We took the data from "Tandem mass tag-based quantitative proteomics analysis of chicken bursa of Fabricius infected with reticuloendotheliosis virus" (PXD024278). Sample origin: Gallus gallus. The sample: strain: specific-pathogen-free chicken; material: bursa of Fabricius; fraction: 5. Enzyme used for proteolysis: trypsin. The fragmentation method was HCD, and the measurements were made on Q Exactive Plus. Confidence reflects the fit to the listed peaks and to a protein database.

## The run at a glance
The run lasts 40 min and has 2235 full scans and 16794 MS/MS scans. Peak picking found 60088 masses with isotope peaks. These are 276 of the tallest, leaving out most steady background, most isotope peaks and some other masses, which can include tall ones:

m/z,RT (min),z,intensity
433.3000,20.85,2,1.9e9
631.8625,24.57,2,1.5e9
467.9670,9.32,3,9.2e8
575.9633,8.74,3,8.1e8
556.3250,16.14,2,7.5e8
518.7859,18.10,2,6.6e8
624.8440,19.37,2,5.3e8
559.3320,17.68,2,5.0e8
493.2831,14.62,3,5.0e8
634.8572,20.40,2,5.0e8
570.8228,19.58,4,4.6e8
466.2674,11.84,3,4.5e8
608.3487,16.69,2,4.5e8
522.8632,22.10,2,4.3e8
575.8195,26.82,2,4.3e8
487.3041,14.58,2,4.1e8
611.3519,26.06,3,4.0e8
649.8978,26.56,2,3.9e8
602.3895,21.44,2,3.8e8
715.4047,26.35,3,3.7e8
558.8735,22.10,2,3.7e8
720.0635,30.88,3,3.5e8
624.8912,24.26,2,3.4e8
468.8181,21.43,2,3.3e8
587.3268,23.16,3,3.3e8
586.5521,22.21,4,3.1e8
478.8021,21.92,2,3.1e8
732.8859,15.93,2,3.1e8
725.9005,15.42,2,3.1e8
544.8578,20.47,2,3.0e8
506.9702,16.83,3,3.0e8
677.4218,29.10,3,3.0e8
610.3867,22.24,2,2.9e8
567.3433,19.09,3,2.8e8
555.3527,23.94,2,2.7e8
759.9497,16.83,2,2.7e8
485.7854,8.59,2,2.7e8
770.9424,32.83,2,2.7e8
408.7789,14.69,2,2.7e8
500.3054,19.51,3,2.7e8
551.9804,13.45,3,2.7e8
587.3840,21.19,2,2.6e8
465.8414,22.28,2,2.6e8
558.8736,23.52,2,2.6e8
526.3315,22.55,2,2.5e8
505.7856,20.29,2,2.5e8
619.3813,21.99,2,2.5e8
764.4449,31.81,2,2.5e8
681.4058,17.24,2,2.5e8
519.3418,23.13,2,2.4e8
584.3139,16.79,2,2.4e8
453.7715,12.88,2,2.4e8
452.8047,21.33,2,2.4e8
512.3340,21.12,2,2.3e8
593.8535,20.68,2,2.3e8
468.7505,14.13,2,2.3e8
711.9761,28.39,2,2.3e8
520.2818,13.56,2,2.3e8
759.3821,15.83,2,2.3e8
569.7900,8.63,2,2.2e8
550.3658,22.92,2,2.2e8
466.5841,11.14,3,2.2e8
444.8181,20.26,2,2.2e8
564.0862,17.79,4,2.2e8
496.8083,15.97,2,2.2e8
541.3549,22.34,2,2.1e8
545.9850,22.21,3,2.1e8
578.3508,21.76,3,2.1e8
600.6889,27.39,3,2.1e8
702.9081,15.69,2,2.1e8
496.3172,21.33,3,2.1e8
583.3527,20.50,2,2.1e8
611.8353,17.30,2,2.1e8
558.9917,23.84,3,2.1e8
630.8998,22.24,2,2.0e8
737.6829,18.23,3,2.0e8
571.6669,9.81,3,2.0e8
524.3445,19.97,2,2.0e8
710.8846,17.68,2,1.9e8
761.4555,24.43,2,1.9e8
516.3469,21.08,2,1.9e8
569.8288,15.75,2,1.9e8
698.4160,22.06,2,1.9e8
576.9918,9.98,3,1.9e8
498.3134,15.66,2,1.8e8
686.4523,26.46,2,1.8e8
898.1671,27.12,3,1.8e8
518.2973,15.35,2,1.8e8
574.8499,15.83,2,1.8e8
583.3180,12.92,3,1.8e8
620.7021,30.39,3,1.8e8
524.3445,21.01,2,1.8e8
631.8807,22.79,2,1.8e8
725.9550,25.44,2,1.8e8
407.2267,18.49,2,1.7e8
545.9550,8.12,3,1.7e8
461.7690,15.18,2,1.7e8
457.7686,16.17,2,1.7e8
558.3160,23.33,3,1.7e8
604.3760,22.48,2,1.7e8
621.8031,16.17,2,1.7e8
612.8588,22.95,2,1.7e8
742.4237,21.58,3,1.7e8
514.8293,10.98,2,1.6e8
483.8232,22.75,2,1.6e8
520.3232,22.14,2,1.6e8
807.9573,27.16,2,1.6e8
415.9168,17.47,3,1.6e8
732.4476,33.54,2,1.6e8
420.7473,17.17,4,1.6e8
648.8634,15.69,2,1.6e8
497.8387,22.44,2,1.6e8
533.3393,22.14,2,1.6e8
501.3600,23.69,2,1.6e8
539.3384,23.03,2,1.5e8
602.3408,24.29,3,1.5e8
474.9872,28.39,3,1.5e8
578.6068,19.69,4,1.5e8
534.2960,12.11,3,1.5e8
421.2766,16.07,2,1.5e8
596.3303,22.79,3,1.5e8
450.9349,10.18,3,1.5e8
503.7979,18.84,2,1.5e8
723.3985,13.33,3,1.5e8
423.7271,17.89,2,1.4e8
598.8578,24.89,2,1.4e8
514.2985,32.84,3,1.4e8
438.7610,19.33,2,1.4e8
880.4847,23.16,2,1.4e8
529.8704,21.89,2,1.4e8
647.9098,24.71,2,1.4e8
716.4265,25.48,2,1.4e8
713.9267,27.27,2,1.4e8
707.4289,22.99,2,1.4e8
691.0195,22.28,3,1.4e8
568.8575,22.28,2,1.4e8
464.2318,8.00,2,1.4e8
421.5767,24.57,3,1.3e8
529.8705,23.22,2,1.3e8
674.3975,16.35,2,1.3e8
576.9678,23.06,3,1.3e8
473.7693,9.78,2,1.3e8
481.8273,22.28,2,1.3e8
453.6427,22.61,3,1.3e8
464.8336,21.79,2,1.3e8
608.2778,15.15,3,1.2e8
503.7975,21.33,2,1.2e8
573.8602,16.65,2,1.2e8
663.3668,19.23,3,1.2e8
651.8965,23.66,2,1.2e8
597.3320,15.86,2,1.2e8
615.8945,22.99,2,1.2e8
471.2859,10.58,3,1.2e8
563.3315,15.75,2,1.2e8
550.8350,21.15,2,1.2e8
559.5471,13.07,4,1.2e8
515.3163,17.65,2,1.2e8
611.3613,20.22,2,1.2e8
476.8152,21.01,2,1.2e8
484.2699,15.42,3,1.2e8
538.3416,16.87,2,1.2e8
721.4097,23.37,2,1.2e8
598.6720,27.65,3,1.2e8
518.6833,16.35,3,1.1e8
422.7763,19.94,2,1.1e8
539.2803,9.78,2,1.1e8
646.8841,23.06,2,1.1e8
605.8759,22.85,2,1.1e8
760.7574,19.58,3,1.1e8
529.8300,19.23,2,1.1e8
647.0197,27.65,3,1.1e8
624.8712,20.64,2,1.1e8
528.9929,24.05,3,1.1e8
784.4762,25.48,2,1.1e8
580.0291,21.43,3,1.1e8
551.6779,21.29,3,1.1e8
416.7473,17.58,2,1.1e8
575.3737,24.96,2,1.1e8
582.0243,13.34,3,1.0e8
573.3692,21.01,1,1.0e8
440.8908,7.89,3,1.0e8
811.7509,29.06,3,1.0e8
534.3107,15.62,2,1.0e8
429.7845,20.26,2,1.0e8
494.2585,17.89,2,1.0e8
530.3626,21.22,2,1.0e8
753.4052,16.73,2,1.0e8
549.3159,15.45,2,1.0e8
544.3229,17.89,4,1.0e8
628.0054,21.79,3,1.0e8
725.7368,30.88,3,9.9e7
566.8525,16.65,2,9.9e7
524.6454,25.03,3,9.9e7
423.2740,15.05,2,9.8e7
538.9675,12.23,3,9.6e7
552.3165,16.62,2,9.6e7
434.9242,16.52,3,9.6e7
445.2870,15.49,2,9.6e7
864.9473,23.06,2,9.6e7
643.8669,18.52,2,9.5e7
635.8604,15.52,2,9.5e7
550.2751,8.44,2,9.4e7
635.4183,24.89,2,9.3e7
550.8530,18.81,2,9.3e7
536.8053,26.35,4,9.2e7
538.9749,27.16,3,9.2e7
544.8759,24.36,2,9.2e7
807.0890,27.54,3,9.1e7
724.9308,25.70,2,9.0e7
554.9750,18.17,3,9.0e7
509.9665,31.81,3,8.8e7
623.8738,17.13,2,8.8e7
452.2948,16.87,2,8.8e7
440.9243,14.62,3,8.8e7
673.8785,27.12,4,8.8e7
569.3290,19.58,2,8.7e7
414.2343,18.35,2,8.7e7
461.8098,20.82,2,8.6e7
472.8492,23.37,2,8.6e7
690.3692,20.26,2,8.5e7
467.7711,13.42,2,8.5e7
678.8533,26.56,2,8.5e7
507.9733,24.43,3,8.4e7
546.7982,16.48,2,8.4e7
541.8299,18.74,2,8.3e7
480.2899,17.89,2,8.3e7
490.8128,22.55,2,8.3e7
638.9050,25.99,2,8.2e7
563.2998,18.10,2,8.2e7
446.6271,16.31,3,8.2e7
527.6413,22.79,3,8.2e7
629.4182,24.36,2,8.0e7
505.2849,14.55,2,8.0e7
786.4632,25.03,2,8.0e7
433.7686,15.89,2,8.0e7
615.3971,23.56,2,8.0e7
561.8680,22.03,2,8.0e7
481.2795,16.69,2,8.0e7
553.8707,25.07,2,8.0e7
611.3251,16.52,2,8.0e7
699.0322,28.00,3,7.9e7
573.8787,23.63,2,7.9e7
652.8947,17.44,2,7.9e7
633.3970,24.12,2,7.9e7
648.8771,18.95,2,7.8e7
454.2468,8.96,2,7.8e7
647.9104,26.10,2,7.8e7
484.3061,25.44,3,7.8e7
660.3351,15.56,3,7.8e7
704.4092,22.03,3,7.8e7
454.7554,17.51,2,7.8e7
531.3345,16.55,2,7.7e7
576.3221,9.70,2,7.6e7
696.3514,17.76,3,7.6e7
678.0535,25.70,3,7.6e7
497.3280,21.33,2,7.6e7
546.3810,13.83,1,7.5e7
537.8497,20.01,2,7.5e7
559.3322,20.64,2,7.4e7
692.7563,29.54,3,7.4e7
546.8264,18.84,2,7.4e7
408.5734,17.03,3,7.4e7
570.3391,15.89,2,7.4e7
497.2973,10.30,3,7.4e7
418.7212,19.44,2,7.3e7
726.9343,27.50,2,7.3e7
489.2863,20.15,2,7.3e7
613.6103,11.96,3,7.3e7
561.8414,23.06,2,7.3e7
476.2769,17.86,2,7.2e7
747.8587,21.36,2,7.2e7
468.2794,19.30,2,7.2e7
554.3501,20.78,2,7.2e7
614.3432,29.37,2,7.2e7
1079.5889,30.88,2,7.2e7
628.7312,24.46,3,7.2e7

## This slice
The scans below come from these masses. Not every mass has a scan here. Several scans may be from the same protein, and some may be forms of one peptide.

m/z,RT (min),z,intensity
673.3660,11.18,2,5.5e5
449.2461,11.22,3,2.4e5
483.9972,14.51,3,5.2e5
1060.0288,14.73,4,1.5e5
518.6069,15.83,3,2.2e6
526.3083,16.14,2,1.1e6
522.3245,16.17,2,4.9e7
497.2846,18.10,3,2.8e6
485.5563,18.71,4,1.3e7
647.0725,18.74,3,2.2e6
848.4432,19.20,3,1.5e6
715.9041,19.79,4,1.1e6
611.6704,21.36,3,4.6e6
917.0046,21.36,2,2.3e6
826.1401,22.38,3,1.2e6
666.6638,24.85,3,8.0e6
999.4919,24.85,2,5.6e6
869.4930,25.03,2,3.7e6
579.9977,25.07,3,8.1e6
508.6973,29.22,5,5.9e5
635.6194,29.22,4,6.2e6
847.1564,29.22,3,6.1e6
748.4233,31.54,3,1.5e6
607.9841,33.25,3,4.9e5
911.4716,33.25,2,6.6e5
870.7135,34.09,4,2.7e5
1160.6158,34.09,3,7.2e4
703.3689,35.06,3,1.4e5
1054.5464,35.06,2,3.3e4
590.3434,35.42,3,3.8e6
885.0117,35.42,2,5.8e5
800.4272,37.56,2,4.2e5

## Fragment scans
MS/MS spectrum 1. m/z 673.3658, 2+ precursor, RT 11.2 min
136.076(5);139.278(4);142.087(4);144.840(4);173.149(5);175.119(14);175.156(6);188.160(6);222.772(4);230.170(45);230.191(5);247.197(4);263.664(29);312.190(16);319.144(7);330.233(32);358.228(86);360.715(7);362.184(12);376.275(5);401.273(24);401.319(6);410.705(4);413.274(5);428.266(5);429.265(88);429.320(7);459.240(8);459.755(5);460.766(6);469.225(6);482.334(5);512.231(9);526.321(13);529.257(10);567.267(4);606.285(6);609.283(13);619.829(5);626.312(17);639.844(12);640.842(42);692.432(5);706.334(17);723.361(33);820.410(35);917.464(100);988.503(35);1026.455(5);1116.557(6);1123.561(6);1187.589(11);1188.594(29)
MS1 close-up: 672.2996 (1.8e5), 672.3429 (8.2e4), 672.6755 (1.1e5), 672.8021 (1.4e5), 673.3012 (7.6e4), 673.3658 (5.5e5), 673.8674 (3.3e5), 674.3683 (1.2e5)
Candidate peptides: {"[TMT6plex]-QAPPPPPPC[Carbamidomethyl]R": 0.99}
Peaks accounted for:
  175.119 y1
  230.170 tag ion
  330.233 a1
  358.228 b1
  362.184 y6^2+
  401.273 a2
  410.705 y7^2+
  429.265 b2
  459.240 y8^2+
  512.231 y4-NH3
  526.321 b3
  529.257 y4
  609.283 y5-NH3
  626.312 y5
  706.334 y6-NH3
  723.361 y6
  820.410 y7
  917.464 y8
  988.503 y9

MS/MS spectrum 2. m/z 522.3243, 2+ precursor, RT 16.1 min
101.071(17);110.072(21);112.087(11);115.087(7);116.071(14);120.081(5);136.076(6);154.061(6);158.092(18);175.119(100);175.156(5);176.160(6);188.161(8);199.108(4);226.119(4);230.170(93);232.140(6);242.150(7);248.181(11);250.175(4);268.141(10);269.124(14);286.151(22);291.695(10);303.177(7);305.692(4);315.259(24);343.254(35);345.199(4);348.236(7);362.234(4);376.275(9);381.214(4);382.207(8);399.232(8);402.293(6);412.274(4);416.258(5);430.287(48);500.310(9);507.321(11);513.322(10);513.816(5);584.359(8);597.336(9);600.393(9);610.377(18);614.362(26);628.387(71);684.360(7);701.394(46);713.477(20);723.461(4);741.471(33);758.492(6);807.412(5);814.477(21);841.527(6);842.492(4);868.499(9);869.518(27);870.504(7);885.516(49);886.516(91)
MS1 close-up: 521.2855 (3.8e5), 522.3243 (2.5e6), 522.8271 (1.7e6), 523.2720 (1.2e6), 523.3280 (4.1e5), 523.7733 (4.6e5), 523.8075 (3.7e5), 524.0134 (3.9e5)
Candidate peptides: {"[TMT6plex]-LSPTLQR": 0.75}
Peaks accounted for:
  101.071 immonium Q
  112.087 immonium R-NH3
  158.092 y1-NH3
  175.119 y1
  199.108 int(PT)
  230.170 tag ion
  242.150 int(LQ)
  286.151 y2-NH3
  303.177 y2
  315.259 a1
  343.254 b1
  399.232 y3-NH3
  402.293 a2
  412.274 b2-H2O
  416.258 y3
  430.287 b2
  513.322 p-H2O^2+
  513.816 p-NH3^2+
  597.336 y5-NH3
  600.393 a4
  610.377 b4-H2O
  614.362 y5
  628.387 b4
  701.394 y6
  713.477 a5
  723.461 b5-H2O
  741.471 b5

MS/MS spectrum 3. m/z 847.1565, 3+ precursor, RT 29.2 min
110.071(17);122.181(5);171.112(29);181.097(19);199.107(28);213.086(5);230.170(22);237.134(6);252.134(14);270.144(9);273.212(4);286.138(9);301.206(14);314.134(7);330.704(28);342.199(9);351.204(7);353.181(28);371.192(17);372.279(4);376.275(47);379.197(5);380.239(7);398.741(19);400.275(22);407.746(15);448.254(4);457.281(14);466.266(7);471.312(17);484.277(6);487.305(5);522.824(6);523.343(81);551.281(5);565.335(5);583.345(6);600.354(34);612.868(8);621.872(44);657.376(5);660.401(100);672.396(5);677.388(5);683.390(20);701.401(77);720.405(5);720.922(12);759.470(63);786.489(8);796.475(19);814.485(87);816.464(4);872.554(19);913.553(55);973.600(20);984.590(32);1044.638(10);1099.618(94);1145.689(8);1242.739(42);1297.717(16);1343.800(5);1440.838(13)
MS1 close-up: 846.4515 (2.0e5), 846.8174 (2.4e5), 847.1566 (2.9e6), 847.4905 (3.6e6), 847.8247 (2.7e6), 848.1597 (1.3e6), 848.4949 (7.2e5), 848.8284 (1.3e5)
Candidate peptides: {"[TMT6plex]-AVAETLVADPTPTATIVHFK[TMT6plex]": 0.99}
Peaks accounted for:
  110.071 immonium H
  171.112 int(VA)
  181.097 int(PT-H2O)
  199.107 int(PT)
  213.086 int(DP)
  230.170 tag ion
  237.134 int(VH)
  252.134 int(PTA-H2O)
  270.144 int(PTA)
  273.212 a1
  286.138 int(VAD)
  301.206 b1
  314.134 int(DPT)
  330.704 y3^2+
  371.192 int(TPTA)
  372.279 a2
  376.275 y1
  380.239 y4^2+
  400.275 b2
  471.312 b3
  484.277 int(PTATI)
  487.305 y6^2+
  522.824 y7^2+
  523.343 y2
  583.345 int(PTATIV)
  600.354 b4
  612.868 y9-H2O^2+
  621.872 y9^2+
  660.401 y3
  672.396 y10^2+
  683.390 b5-H2O
  701.401 b5
  720.922 y11^2+
  759.470 y4
  786.489 a6
  796.475 b6-H2O
  814.485 b6
  872.554 y5
  913.553 b7
  973.600 y6
  984.590 b8
  1044.638 y7
  1099.618 b9
  1145.689 y8
  1242.739 y9
  1297.717 b11
  1440.838 y11

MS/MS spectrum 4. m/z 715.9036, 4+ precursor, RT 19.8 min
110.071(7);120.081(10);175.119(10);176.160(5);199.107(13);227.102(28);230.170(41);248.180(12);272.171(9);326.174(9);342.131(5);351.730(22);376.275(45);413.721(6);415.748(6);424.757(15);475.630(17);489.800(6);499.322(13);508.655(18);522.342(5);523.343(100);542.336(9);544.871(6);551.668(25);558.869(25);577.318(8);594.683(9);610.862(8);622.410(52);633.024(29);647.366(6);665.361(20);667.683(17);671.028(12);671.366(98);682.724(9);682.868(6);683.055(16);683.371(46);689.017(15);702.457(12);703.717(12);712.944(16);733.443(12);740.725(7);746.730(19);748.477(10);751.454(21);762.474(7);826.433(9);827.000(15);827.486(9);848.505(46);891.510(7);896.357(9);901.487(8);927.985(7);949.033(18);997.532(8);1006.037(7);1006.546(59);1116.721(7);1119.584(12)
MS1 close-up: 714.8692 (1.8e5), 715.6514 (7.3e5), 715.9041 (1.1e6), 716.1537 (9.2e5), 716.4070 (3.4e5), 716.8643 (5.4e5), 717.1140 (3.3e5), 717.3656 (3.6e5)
Candidate peptides: {"[TMT6plex]-K[TMT6plex]DGK[TMT6plex]PPNVEEDDPEVFK[TMT6plex] selected as M+1": 0.99}
Peaks accounted for:
  120.081 immonium F
  199.107 int(PE-CO)
  227.102 int(PE)
  230.170 tag ion
  342.131 int(DPE)
  351.730 b2^2+
  376.275 y1
  415.748 y5-H2O^2+
  424.757 y5^2+
  475.630 b7^3+
  508.655 b8^3+
  523.343 y2
  551.668 b9^3+
  558.869 b4^2+
  594.683 b10^3+
  622.410 y3
  633.024 b11^3+
  671.366 b12^3+
  702.457 b2
  703.717 b13^3+
  712.944 b7^2+
  733.443 y4-H2O
  746.730 b14^3+
  751.454 y4
  762.474 b8^2+
  827.000 b9^2+
  848.505 y5
  949.033 b11^2+
  997.532 b12-H2O^2+
  1006.546 b12^2+
  1116.721 b4
  1119.584 b14^2+

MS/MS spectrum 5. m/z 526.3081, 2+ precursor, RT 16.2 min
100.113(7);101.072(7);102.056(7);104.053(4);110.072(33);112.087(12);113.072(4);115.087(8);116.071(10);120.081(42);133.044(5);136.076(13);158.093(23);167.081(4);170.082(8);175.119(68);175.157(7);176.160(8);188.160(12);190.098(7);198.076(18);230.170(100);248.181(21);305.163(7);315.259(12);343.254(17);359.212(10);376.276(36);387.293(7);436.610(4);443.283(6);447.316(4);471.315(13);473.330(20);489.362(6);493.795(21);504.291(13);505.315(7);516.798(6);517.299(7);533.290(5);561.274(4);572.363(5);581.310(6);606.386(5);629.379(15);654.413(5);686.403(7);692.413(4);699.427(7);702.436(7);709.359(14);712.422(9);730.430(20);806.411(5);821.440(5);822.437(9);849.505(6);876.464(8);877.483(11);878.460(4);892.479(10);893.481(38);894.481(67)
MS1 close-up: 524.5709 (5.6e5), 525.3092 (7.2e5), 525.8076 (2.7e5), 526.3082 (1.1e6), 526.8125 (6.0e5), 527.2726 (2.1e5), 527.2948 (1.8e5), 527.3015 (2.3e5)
Candidate peptides: {"[TMT6plex]-LQTGTFR": 0.99}
Peaks accounted for:
  101.072 immonium Q
  112.087 immonium R-NH3
  120.081 immonium F
  158.093 y1-NH3
  175.119 y1
  230.170 tag ion
  305.163 y2-NH3
  315.259 a1
  343.254 b1
  471.315 b2
  517.299 p-H2O^2+
  572.363 b3
  581.310 y5
  629.379 b4
  702.436 a5
  709.359 y6
  712.422 b5-H2O
  730.430 b5
  849.505 a6
  877.483 b6

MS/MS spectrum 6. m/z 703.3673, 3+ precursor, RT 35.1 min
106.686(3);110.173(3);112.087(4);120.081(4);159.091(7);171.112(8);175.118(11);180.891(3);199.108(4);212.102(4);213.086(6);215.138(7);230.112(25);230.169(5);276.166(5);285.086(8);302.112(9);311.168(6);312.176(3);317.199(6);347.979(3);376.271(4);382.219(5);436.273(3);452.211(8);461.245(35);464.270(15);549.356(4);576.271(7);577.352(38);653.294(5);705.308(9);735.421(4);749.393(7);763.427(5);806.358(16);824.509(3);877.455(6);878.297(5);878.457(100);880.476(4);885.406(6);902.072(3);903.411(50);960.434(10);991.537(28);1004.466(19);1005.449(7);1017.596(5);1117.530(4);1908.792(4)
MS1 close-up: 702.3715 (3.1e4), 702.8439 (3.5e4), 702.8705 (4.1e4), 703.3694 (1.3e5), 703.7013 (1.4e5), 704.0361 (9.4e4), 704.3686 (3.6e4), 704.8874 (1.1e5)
Candidate peptides: {"[TMT6plex]-SFIWDLITPTEDGQTR": 0.99}
Peaks accounted for:
  112.087 immonium R-NH3
  120.081 immonium F
  159.091 immonium W
  171.112 int(TP-CO)
  175.118 y1
  199.108 int(TP)
  212.102 int(QT-H2O)
  215.138 int(IT)
  230.112 int(QT)
  230.169 tag ion
  276.166 y2
  302.112 int(WD)
  317.199 b1
  436.273 a2
  452.211 y8^2+
  461.245 y4
  464.270 b2
  549.356 a3
  576.271 y5
  577.352 b3
  705.308 y6
  763.427 b4
  806.358 y7
  878.457 b5
  885.406 y8-H2O
  903.411 y8
  991.537 b6
  1004.466 y9
  1117.530 y10

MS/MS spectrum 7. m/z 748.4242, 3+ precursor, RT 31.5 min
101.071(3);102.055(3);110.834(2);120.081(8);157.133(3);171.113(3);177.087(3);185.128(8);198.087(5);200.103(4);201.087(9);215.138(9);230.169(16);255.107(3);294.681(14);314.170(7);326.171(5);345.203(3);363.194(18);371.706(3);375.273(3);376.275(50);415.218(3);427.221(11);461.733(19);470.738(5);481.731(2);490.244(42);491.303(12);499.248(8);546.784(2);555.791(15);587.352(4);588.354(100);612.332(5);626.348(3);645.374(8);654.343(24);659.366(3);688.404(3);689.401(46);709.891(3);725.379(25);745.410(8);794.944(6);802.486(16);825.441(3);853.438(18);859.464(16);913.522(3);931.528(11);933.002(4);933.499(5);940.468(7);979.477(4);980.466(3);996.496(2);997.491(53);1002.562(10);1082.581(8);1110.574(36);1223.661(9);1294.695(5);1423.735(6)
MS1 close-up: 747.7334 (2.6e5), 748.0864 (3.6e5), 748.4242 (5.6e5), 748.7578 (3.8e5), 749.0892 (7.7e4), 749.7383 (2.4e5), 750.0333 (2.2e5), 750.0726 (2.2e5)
Candidate peptides: no confident match

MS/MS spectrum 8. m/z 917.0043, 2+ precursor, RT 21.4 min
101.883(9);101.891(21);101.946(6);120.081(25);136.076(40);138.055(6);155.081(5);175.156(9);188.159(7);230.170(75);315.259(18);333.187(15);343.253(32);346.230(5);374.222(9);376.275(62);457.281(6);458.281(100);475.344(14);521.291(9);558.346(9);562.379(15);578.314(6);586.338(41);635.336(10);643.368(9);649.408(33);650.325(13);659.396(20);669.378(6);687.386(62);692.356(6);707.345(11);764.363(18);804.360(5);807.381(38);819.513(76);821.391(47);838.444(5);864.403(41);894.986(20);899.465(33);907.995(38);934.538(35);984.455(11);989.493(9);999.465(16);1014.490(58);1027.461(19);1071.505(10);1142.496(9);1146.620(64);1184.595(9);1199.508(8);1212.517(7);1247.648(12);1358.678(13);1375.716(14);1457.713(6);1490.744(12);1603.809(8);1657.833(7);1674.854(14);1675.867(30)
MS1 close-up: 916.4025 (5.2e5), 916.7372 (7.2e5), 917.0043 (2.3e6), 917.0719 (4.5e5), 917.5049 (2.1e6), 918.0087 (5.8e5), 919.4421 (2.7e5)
Candidate peptides: {"[TMT6plex]-LN[Deamidated]QTPDDGISSVK[TMT6plex]": 0.99}
Peaks accounted for:
  230.170 tag ion
  315.259 a1
  343.253 b1
  376.275 y1
  458.281 b2
  475.344 y2
  558.346 a3
  562.379 y3
  586.338 b3
  649.408 y4
  669.378 b4-H2O
  687.386 b4
  819.513 y6
  899.465 b6
  907.995 p-H2O^2+
  934.538 y7
  1014.490 b7
  1071.505 b8
  1146.620 y9
  1184.595 b9
  1247.648 y10
  1358.678 b11
  1375.716 y11
  1457.713 b12
  1490.744 y12

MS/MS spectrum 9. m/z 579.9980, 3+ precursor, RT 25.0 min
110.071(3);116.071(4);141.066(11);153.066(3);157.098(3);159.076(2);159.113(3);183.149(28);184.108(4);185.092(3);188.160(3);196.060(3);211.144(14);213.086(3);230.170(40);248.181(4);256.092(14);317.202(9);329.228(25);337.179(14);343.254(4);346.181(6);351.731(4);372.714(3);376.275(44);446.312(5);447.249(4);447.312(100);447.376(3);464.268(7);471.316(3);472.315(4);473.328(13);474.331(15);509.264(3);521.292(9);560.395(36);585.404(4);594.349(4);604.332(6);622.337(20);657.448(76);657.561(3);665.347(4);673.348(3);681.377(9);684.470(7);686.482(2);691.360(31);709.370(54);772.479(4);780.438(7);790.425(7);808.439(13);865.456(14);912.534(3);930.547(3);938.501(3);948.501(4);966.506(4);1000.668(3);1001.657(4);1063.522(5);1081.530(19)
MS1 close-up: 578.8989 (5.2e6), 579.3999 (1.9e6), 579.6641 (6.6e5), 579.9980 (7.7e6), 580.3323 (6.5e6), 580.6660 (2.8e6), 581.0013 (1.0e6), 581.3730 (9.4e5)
Candidate peptides: {"[TMT6plex]-SFGTSVGTDPLAK[TMT6plex]": 0.99}
Peaks accounted for:
  141.066 int(GT-H2O)
  157.098 int(VG)
  159.076 int(GT)
  183.149 int(PL-CO)
  185.092 int(DP-CO)
  211.144 int(PL)
  213.086 int(DP)
  230.170 tag ion
  317.202 b1
  329.228 y4^2+
  376.275 y1
  447.312 y2
  464.268 b2
  521.292 b3
  560.395 y3
  604.332 b4-H2O
  622.337 b4
  657.448 y4
  681.377 a5
  691.360 b5-H2O
  709.370 b5
  772.479 y5
  780.438 a6
  790.425 b6-H2O
  808.439 b6
  865.456 b7
  912.534 y7-H2O
  930.547 y7
  948.501 b8-H2O
  966.506 b8
  1063.522 b9-H2O
  1081.530 b9

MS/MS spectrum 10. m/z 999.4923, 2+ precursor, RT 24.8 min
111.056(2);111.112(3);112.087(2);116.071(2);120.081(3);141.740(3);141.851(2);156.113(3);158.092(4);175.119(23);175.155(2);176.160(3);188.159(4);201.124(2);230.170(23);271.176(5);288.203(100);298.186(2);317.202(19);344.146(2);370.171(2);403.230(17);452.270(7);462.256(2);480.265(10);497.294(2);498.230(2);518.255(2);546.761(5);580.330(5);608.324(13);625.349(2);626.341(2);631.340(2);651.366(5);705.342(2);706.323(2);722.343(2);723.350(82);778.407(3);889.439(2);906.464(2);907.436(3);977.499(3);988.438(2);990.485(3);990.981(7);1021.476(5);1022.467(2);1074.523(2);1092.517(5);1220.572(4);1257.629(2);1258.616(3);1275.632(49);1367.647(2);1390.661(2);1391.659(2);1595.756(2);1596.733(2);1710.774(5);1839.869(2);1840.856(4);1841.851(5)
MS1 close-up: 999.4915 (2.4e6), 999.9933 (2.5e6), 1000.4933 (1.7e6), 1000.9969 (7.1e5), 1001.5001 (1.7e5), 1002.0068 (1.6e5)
Candidate peptides: {"[TMT6plex]-SYQDPSNAQFLDDIR": 0.99}
Peaks accounted for:
  112.087 immonium R-NH3
  120.081 immonium F
  158.092 y1-NH3
  175.119 y1
  230.170 tag ion
  271.176 y2-NH3
  288.203 y2
  317.202 b1
  344.146 int(LDD)
  370.171 int(PSNA)
  403.230 y3
  452.270 a2
  462.256 b2-H2O
  480.265 b2
  498.230 int(PSNAQ)
  518.255 y4
  580.330 a3
  608.324 b3
  631.340 y5
  705.342 b4-H2O
  706.323 b4-NH3
  723.350 b4
  778.407 y6
  906.464 y7
  907.436 b6
  977.499 y8
  990.485 p-H2O^2+
  990.981 p-NH3^2+
  1021.476 b7
  1092.517 b8
  1220.572 b9
  1257.629 y11-H2O
  1258.616 y11-NH3
  1275.632 y11
  1367.647 b10
  1390.661 y12
  1391.659 y12 M+1
  1595.756 b12
  1710.774 b13

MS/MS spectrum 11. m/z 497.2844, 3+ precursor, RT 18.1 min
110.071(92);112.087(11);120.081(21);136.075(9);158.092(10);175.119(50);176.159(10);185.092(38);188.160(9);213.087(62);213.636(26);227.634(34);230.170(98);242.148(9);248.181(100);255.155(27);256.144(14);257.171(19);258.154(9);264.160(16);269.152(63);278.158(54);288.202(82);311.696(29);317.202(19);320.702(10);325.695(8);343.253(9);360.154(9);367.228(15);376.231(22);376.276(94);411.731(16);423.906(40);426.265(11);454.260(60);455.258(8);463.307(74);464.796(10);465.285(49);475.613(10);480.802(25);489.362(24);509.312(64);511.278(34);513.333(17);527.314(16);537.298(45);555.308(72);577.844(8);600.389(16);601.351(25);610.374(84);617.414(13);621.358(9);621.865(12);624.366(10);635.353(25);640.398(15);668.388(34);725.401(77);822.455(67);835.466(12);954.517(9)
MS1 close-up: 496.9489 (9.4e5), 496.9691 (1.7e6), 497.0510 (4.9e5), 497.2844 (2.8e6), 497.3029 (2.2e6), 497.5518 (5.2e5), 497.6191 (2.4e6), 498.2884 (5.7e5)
Candidate peptides: {"[TMT6plex]-SHTLPDFSK[TMT6plex]": 0.99}
Peaks accounted for:
  110.071 immonium H
  120.081 immonium F
  185.092 int(PD-CO)
  213.087 int(PD)
  227.634 b2^2+
  230.170 tag ion
  269.152 b3-H2O^2+
  278.158 b3^2+
  317.202 b1
  325.695 b4-H2O^2+
  360.154 int(PDF)
  376.276 y1
  411.731 y5^2+
  426.265 a2
  454.260 b2
  463.307 y2
  527.314 a3
  537.298 b3-H2O
  555.308 b3
  610.374 y3
  640.398 a4
  668.388 b4
  725.401 y4
  822.455 y5

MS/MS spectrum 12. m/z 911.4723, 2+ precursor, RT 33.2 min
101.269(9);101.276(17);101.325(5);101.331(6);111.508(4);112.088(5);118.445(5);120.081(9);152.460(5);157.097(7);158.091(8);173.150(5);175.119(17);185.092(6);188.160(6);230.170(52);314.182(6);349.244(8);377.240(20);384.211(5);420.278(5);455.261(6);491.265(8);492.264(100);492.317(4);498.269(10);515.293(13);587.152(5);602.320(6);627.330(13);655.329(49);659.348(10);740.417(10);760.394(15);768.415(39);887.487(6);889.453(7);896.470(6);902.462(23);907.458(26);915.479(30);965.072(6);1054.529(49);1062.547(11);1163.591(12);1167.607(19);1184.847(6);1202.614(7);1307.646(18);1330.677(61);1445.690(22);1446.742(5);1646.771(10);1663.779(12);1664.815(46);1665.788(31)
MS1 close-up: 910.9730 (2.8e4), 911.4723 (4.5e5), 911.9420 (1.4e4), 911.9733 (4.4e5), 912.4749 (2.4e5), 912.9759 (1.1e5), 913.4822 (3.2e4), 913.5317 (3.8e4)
Candidate peptides: {"[TMT6plex]-FDYIFFTGSPSVGR": 0.99}
Peaks accounted for:
  112.088 immonium R-NH3
  120.081 immonium F
  157.097 int(VG)
  158.091 y1-NH3
  175.119 y1
  185.092 int(SP)
  230.170 tag ion
  314.182 y3-NH3
  349.244 a1
  377.240 b1
  492.264 b2
  498.269 y5-NH3
  515.293 y5
  602.320 y6
  627.330 a3
  655.329 b3
  659.348 y7
  740.417 a4
  760.394 y8
  768.415 b4
  887.487 a5
  889.453 y9-H2O
  902.462 p-H2O^2+
  907.458 y9
  915.479 b5
  1054.529 y10
  1062.547 b6
  1163.591 b7
  1167.607 y11
  1202.614 b8-H2O
  1307.646 b9
  1330.677 y12
  1445.690 y13

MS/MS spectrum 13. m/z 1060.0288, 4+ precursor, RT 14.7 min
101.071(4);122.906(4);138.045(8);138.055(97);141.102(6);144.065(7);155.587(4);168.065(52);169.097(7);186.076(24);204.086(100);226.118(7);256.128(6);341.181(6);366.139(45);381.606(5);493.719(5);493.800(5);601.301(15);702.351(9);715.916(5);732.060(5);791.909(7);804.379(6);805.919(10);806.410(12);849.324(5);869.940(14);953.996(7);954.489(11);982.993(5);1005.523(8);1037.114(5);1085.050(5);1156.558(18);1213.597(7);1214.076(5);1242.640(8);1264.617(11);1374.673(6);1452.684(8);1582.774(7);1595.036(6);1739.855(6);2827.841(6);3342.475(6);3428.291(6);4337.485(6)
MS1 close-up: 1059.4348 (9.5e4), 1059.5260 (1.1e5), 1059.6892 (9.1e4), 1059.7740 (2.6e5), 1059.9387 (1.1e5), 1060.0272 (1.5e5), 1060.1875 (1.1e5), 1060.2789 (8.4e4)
Candidate peptides: {"[TMT6plex]-TQSEEPRPQSLQQPATSTTETPASPAQPTQQTPNTGGR selected as M+3": 0.60}
Peaks accounted for:
  101.071 immonium Q
  601.301 y6
  702.351 y7
  804.379 b5
  805.919 b12^2+
  869.940 b13^2+
  953.996 b15^2+
  1156.558 y11
  1213.597 b20^2+
  1264.617 b9-H2O
  1452.684 y14

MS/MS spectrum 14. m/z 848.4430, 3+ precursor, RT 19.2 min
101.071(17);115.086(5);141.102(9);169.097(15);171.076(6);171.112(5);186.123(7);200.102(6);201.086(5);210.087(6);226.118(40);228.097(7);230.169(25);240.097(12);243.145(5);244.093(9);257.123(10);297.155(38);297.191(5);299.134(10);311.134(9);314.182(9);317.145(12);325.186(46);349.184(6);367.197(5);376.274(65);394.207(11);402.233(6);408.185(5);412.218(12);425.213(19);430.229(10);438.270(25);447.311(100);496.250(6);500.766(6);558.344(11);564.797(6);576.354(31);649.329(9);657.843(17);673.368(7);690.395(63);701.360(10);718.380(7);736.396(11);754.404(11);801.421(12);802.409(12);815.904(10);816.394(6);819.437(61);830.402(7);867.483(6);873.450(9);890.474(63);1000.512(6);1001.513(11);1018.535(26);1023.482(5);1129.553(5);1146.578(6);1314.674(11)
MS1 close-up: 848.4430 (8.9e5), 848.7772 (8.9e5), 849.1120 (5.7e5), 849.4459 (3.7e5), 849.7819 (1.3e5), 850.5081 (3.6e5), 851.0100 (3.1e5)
Candidate peptides: {"LGSTAPQVLSTSSPAQQAENEAK[TMT6plex]": 0.99}
Peaks accounted for:
  101.071 immonium Q
  141.102 int(AP-CO)
  169.097 int(AP)
  171.112 b2
  200.102 int(AQ)
  201.086 int(AE)
  226.118 int(PQ)
  230.169 tag ion
  244.093 int(EN)
  257.123 int(QQ)
  297.155 int(APQ)
  317.145 int(GSTA)
  325.186 int(PQV)
  376.274 y1
  402.233 a5
  412.218 b5-H2O
  425.213 int(PAQQ)
  430.229 b5
  438.270 int(PQVL)
  447.311 y2
  496.250 int(PAQQA)
  500.766 y7-H2O^2+
  558.344 y3-H2O
  564.797 y8-H2O^2+
  576.354 y3
  649.329 y10-NH3^2+
  657.843 y10^2+
  673.368 y4-NH3
  690.395 y4
  701.360 y11^2+
  736.396 b8-H2O
  754.404 b8
  801.421 y5-H2O
  802.409 y5-NH3
  819.437 y5
  830.402 y14-NH3^2+
  867.483 b9
  873.450 y6-NH3
  890.474 y6
  1000.512 y7-H2O
  1001.513 y7-NH3
  1018.535 y7
  1129.553 y8-NH3
  1314.674 y10

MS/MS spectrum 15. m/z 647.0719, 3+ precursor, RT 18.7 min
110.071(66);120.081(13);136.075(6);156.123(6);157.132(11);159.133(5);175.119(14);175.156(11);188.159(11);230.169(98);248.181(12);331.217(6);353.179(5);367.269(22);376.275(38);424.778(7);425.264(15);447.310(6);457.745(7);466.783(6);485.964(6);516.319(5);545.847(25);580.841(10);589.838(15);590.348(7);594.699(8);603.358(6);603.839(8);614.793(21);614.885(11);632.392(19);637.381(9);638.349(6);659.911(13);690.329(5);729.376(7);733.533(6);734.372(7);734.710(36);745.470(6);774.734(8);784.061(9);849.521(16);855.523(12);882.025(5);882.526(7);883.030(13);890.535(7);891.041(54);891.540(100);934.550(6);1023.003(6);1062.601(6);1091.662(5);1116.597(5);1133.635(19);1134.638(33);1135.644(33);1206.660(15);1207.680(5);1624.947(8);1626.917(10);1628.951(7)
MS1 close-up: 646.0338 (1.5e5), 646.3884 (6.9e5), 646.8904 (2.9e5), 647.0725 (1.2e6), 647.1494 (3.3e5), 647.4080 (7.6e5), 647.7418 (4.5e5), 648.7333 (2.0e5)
Candidate peptides: {"[TMT6plex]-FK[TMT6plex]DLEDK[TMT6plex]K[TMT6plex]": 0.99}
Peaks accounted for:
  120.081 immonium F
  230.169 tag ion
  367.269 y2^2+
  376.275 y1
  424.778 y3^2+
  425.264 b3^2+
  545.847 y5^2+
  603.358 y6^2+
  603.839 b6^2+
  733.533 y2
  849.521 b3
  1206.660 b6

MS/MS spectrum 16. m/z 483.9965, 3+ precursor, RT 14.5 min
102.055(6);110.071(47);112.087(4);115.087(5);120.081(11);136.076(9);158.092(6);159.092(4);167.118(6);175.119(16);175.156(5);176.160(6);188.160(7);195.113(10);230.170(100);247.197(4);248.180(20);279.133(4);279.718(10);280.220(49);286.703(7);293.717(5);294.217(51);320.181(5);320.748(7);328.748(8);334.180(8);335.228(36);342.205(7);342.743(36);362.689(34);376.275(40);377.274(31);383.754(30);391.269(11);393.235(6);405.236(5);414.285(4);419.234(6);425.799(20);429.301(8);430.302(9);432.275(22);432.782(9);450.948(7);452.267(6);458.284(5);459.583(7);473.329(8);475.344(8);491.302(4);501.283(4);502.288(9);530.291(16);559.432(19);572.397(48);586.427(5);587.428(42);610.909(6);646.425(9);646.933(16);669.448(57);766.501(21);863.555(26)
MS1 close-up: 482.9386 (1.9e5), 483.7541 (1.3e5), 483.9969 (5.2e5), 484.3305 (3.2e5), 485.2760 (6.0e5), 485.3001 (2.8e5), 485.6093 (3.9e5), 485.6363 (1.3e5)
Candidate peptides: {"[TMT6plex]-K[TMT6plex]PPPPVK[TMT6plex]": 0.99}
Peaks accounted for:
  167.118 int(PP-CO)
  195.113 int(PP)
  230.170 tag ion
  286.703 y3^2+
  294.217 b1^2+
  335.228 y4^2+
  342.743 b2^2+
  376.275 y1
  383.754 y5^2+
  391.269 b3^2+
  475.344 y2
  559.432 a1
  572.397 y3
  587.428 b1
  669.448 y4
  766.501 y5
  863.555 y6

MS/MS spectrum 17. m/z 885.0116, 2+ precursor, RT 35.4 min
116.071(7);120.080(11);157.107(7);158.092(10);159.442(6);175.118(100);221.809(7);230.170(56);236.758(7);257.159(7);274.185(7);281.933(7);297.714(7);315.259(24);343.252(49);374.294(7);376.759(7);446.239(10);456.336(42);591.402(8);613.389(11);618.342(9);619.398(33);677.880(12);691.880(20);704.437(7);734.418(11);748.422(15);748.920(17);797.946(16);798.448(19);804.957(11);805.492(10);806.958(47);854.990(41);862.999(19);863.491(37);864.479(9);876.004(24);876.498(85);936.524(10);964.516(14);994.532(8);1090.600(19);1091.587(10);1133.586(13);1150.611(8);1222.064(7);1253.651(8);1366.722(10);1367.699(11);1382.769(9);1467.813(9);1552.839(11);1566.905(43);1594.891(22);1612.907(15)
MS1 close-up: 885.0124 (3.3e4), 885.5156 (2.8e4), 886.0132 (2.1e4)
Candidate peptides: {"[TMT6plex]-LLYPPETGLFLVR with a sodium ion in place of a proton (+21.982 Da) (unlocalised)": 0.90}
Peaks accounted for:
  120.080 immonium F
  157.107 y1-H2O
  158.092 y1-NH3
  175.118 y1
  230.170 tag ion
  257.159 y2-NH3
  274.185 y2
  315.259 a1
  343.252 b1
  456.336 b2
  591.402 a3
  619.398 b3
  704.437 y6
  805.492 y7
  876.004 p-H2O^2+
  876.498 p-NH3^2+
  936.524 a6
  964.516 b6
  1133.586 y10-NH3
  1150.611 y10
  1382.769 b10
  1566.905 a12
  1594.891 b12

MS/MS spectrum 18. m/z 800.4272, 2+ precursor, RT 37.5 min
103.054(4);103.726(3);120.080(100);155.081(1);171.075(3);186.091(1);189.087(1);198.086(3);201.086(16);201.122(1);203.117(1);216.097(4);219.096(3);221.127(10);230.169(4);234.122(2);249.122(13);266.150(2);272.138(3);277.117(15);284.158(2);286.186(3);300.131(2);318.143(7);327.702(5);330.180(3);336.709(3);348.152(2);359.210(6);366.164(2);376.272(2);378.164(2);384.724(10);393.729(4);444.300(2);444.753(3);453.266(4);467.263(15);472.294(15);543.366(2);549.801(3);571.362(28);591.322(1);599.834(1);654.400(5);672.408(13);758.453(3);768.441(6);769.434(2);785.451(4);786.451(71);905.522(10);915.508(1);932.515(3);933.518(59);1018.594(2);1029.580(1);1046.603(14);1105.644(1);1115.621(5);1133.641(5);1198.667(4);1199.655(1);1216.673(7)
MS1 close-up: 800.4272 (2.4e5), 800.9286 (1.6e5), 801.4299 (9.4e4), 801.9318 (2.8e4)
Candidate peptides: {"[TMT6plex]-EIVTNFLSTFEA": 0.99}
Peaks accounted for:
  120.080 immonium F
  171.075 int(ST-H2O)
  189.087 int(ST)
  198.086 int(TN-H2O)
  201.086 y2-H2O
  201.122 int(VT)
  216.097 int(TN)
  219.096 y2
  221.127 int(TF-CO)
  230.169 tag ion
  249.122 int(TF)
  277.117 int(FE)
  348.152 y3-H2O
  359.210 b1
  366.164 y3
  378.164 int(TFE)
  444.300 a2
  472.294 b2
  543.366 a3
  571.362 b3
  654.400 b4-H2O
  672.408 b4
  758.453 a5
  768.441 b5-H2O
  786.451 b5
  905.522 a6
  915.508 b6-H2O
  933.518 b6
  1029.580 b7-NH3
  1046.603 b7
  1105.644 a8
  1115.621 b8-H2O
  1133.641 b8
  1216.673 b9-H2O

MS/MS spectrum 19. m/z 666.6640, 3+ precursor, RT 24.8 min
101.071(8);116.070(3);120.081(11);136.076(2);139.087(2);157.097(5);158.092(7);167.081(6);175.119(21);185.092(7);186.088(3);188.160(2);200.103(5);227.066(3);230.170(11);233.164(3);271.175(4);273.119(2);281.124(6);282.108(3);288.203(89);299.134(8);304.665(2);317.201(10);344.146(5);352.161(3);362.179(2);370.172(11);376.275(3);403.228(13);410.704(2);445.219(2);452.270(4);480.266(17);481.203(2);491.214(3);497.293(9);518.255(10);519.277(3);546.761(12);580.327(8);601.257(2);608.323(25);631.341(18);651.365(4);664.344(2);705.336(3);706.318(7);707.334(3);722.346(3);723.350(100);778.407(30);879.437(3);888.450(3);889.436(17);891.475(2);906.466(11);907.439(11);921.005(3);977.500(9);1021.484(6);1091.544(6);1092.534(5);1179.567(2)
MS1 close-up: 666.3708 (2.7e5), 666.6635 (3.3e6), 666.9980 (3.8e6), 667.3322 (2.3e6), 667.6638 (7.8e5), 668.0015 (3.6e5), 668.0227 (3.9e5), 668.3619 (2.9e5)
Same neutral mass as scan 10, in a different charge state and at about the same time. Shared peaks include that scan's y1, y2, y3, y4, y5, y6, y7 and y8.
Candidate peptides: {"[TMT6plex]-SYQDPSNAQFLDDIR": 0.99}
Peaks accounted for:
  101.071 immonium Q
  120.081 immonium F
  136.076 immonium Y
  157.097 int(PS-CO)
  158.092 y1-NH3
  167.081 int(PS-H2O)
  175.119 y1
  185.092 int(PS)
  186.088 int(NA)
  200.103 int(AQ)
  230.170 tag ion
  271.175 y2-NH3
  273.119 int(SNA)
  281.124 int(PSN-H2O)
  288.203 y2
  299.134 int(PSN)
  317.201 b1
  344.146 int(LDD)
  370.172 int(PSNA)
  403.228 y3
  445.219 y7-NH3^2+
  452.270 a2
  480.266 b2
  491.214 int(FLDD)
  518.255 y4
  580.327 a3
  608.323 b3
  631.341 y5
  705.336 b4-H2O
  706.318 b4-NH3
  723.350 b4
  778.407 y6
  879.437 a6
  888.450 y7-H2O
  906.466 y7
  907.439 b6
  977.500 y8
  1021.484 b7
  1091.544 y9

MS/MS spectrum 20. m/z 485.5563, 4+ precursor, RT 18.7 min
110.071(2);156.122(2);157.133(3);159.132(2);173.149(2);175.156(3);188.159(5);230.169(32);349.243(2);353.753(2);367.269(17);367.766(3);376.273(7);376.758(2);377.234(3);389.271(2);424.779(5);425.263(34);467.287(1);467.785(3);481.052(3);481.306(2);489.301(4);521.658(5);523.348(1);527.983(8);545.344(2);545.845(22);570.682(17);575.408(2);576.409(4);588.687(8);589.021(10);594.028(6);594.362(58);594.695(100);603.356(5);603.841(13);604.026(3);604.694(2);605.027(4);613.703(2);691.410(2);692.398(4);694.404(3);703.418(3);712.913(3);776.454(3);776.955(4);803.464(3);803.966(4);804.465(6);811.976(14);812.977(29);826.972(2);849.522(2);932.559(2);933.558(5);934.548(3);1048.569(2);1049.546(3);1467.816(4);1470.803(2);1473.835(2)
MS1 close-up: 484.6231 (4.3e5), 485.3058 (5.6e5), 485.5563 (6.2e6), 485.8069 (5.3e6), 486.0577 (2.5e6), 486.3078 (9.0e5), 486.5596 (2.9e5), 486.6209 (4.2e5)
The same neutral mass as scan 15, in a different charge state and at about the same time. Recurring here: scan 15's b3, b3^2+, b6^2+, y1, y2^2+, y3^2+, y5^2+ and y6^2+.
Candidate peptides: {"[TMT6plex]-FK[TMT6plex]DLEDK[TMT6plex]K[TMT6plex]": 0.99}
Peaks accounted for:
  230.169 tag ion
  349.243 a1
  367.269 y2^2+
  376.273 y1
  377.234 b1
  424.779 y3^2+
  425.263 b3^2+
  481.052 p-H2O^4+
  481.306 p-NH3^4+
  489.301 y4^2+
  521.658 y7^3+
  545.845 y5^2+
  594.362 y6-H2O^2+
  603.356 y6^2+
  603.841 b6^2+
  849.522 b3

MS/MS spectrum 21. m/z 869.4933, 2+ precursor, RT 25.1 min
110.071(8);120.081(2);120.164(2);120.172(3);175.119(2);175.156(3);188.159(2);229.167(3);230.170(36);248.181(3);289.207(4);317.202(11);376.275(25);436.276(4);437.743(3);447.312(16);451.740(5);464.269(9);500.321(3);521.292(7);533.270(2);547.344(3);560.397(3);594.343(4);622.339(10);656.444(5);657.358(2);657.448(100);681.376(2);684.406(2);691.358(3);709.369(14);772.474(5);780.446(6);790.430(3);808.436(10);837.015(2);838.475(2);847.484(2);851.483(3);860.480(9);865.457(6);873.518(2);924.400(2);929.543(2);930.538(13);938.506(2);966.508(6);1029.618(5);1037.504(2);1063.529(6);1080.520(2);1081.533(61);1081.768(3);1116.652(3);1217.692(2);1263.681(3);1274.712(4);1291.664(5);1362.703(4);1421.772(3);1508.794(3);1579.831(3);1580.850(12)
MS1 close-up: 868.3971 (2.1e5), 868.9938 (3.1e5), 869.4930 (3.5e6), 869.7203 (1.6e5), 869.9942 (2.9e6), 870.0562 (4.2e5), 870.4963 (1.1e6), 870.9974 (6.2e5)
Same neutral mass as scan 9, in a different charge state and at about the same time. Recurring here: scan 9's b8, b9, y1, y2, y3, y4, y5 and y7.
Candidate peptides: {"[TMT6plex]-SFGTSVGTDPLAK[TMT6plex]": 0.99}
Peaks accounted for:
  120.081 immonium F
  230.170 tag ion
  289.207 a1
  317.202 b1
  376.275 y1
  436.276 a2
  447.312 y2
  464.269 b2
  521.292 b3
  560.397 y3
  594.343 a4
  622.339 b4
  657.448 y4
  681.376 a5
  691.358 b5-H2O
  709.369 b5
  772.474 y5
  780.446 a6
  790.430 b6-H2O
  808.436 b6
  860.480 p-H2O^2+
  865.457 b7
  873.518 y6
  930.538 y7
  938.506 a8
  966.508 b8
  1029.618 y8
  1063.529 b9-H2O
  1081.533 b9
  1116.652 y9
  1217.692 y10
  1263.681 a11
  1274.712 y11
  1291.664 b11
  1362.703 b12
  1421.772 y12

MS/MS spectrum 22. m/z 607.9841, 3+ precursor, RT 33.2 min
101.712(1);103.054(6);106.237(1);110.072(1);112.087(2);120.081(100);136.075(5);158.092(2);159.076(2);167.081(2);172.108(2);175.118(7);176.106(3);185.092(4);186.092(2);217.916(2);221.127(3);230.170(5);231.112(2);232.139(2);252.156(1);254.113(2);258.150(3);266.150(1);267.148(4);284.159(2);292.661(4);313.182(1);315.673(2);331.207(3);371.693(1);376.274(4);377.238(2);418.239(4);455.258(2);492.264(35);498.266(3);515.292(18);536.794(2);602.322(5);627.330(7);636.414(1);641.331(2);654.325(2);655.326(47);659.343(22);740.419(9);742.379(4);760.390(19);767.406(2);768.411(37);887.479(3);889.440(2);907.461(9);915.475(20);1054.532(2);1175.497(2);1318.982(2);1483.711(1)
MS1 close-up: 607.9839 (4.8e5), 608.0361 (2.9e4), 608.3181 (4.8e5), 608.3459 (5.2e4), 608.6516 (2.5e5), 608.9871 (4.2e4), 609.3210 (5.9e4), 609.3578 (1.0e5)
Same neutral mass as scan 12, in a different charge state and at about the same time. Shared peaks include that scan's b5, y1, y5, y6, y7, y8, y9 and y10.
Candidate peptides: {"[TMT6plex]-FDYIFFTGSPSVGR": 0.99}
Peaks accounted for:
  112.087 immonium R-NH3
  120.081 immonium F
  136.075 immonium Y
  158.092 y1-NH3
  159.076 int(TG)
  167.081 int(SP-H2O)
  175.118 y1
  185.092 int(SP)
  230.170 tag ion
  232.139 y2
  258.150 y5^2+
  266.150 int(PSV-H2O)
  284.159 int(PSV)
  292.661 y6-H2O^2+
  331.207 y3
  371.693 y8-H2O^2+
  377.238 b1
  418.239 y4
  492.264 b2
  498.266 y5-NH3
  515.292 y5
  602.322 y6
  627.330 a3
  641.331 y7-H2O
  655.326 b3
  659.343 y7
  740.419 a4
  742.379 y8-H2O
  760.390 y8
  768.411 b4
  887.479 a5
  907.461 y9
  915.475 b5
  1054.532 y10

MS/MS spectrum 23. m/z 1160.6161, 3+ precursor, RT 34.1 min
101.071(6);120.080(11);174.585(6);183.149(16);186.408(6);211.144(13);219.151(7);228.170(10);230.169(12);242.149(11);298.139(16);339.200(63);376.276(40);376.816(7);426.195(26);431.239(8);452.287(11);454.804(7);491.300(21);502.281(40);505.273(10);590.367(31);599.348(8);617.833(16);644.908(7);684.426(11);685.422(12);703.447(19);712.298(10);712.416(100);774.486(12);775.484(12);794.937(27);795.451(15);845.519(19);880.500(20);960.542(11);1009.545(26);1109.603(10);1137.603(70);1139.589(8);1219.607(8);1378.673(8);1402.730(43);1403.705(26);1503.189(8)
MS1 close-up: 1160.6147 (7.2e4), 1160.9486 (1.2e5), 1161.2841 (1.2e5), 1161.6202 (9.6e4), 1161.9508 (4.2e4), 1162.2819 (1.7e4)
Candidate peptides: {"[TMT6plex]-NSAPLPAEQPLQLFVENPSEEDAAIVDK[TMT6plex]": 0.99}
Peaks accounted for:
  101.071 immonium Q
  120.080 immonium F
  183.149 int(PL-CO)
  211.144 int(PL)
  230.169 tag ion
  242.149 int(LQ)
  298.139 int(PAE)
  339.200 int(QPL)
  376.276 y1
  426.195 int(PAEQ)
  431.239 b2
  452.287 int(PLQL)
  491.300 y2
  502.281 b3
  590.367 y3
  599.348 int(PLQLF)
  703.447 y4
  712.416 b5
  774.486 y5
  845.519 y6
  880.500 b7
  960.542 y7
  1009.545 b8
  1109.603 a9
  1137.603 b9
  1402.730 y11

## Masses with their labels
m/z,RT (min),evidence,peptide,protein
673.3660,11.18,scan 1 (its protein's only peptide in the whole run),[TMT6plex]-QAPPPPPPC[Carbamidomethyl]R,WASL (rests on one peptide)
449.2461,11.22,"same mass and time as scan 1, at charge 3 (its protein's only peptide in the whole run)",[TMT6plex]-QAPPPPPPC[Carbamidomethyl]R,WASL (rests on one peptide)
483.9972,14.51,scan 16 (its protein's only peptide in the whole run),[TMT6plex]-K[TMT6plex]PPPPVK[TMT6plex],CD2AP (rests on one peptide)
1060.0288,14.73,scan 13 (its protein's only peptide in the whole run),[TMT6plex]-TQSEEPRPQSLQQPATSTTETPASPAQPTQQTPNTGGR selected as M+3 (uncertain),"ATF2, if the peptide is right (rests on one peptide)"
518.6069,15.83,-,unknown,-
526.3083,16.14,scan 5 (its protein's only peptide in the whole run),[TMT6plex]-LQTGTFR,SYNJ2 (rests on one peptide)
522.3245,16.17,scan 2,[TMT6plex]-LSPTLQR (uncertain),"USP14, if the peptide is right"
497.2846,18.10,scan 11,[TMT6plex]-SHTLPDFSK[TMT6plex],TNS1
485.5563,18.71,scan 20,[TMT6plex]-FK[TMT6plex]DLEDK[TMT6plex]K[TMT6plex],USP14
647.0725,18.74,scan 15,[TMT6plex]-FK[TMT6plex]DLEDK[TMT6plex]K[TMT6plex],USP14
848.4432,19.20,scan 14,LGSTAPQVLSTSSPAQQAENEAK[TMT6plex],NSFL1C
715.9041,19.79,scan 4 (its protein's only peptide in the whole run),[TMT6plex]-K[TMT6plex]DGK[TMT6plex]PPNVEEDDPEVFK[TMT6plex] selected as M+1,DNAJC8 (rests on one peptide)
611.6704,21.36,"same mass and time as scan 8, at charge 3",[TMT6plex]-LN[Deamidated]QTPDDGISSVK[TMT6plex],BUB3
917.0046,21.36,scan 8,[TMT6plex]-LN[Deamidated]QTPDDGISSVK[TMT6plex],BUB3
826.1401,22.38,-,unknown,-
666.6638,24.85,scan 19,[TMT6plex]-SYQDPSNAQFLDDIR,NSFL1C
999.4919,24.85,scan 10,[TMT6plex]-SYQDPSNAQFLDDIR,NSFL1C
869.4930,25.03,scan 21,[TMT6plex]-SFGTSVGTDPLAK[TMT6plex],TNS1
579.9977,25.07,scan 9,[TMT6plex]-SFGTSVGTDPLAK[TMT6plex],TNS1
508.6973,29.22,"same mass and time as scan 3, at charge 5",[TMT6plex]-AVAETLVADPTPTATIVHFK[TMT6plex],TNS1
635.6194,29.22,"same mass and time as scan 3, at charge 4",[TMT6plex]-AVAETLVADPTPTATIVHFK[TMT6plex],TNS1
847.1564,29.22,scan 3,[TMT6plex]-AVAETLVADPTPTATIVHFK[TMT6plex],TNS1
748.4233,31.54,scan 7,unknown,-
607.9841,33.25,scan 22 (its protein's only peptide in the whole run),[TMT6plex]-FDYIFFTGSPSVGR,ALDH3B1 (rests on one peptide)
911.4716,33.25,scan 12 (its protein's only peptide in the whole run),[TMT6plex]-FDYIFFTGSPSVGR,ALDH3B1 (rests on one peptide)
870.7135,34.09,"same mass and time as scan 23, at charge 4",[TMT6plex]-NSAPLPAEQPLQLFVENPSEEDAAIVDK[TMT6plex],CHD9
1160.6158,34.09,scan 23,[TMT6plex]-NSAPLPAEQPLQLFVENPSEEDAAIVDK[TMT6plex],CHD9
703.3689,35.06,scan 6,[TMT6plex]-SFIWDLITPTEDGQTR,CHD9
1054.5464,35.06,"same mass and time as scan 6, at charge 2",[TMT6plex]-SFIWDLITPTEDGQTR,CHD9
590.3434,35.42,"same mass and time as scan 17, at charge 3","[TMT6plex]-LLYPPETGLFLVR and a sodium ion in place of a proton (+21.982 Da), position not fixed by the fragments",CSK
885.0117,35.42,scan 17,[TMT6plex]-LLYPPETGLFLVR with a sodium ion in place of a proton (+21.982 Da) (unlocalised),CSK
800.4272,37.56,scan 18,[TMT6plex]-EIVTNFLSTFEA,ATP5F1AW

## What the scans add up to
- Scans 3, 9, 11 and 21: 3 peptides of Tensin-1 (TNS1, Q04205). These scans cover residues 862-874, 1440-1448 and 1630-1649 of its 1744 residues.
- Scans 6 and 23: 2 peptides of Chromodomain helicase DNA binding protein 9 (CHD9, A0A8V0ZM70). These scans cover residues 664-691 and 1548-1563 of its 2892 residues.
- Scans 10, 14 and 19: 2 peptides of NSFL1 cofactor p47 (NSFL1C, Q5ZK10). These scans cover residues 199-213 and 259-281 of its 369 residues.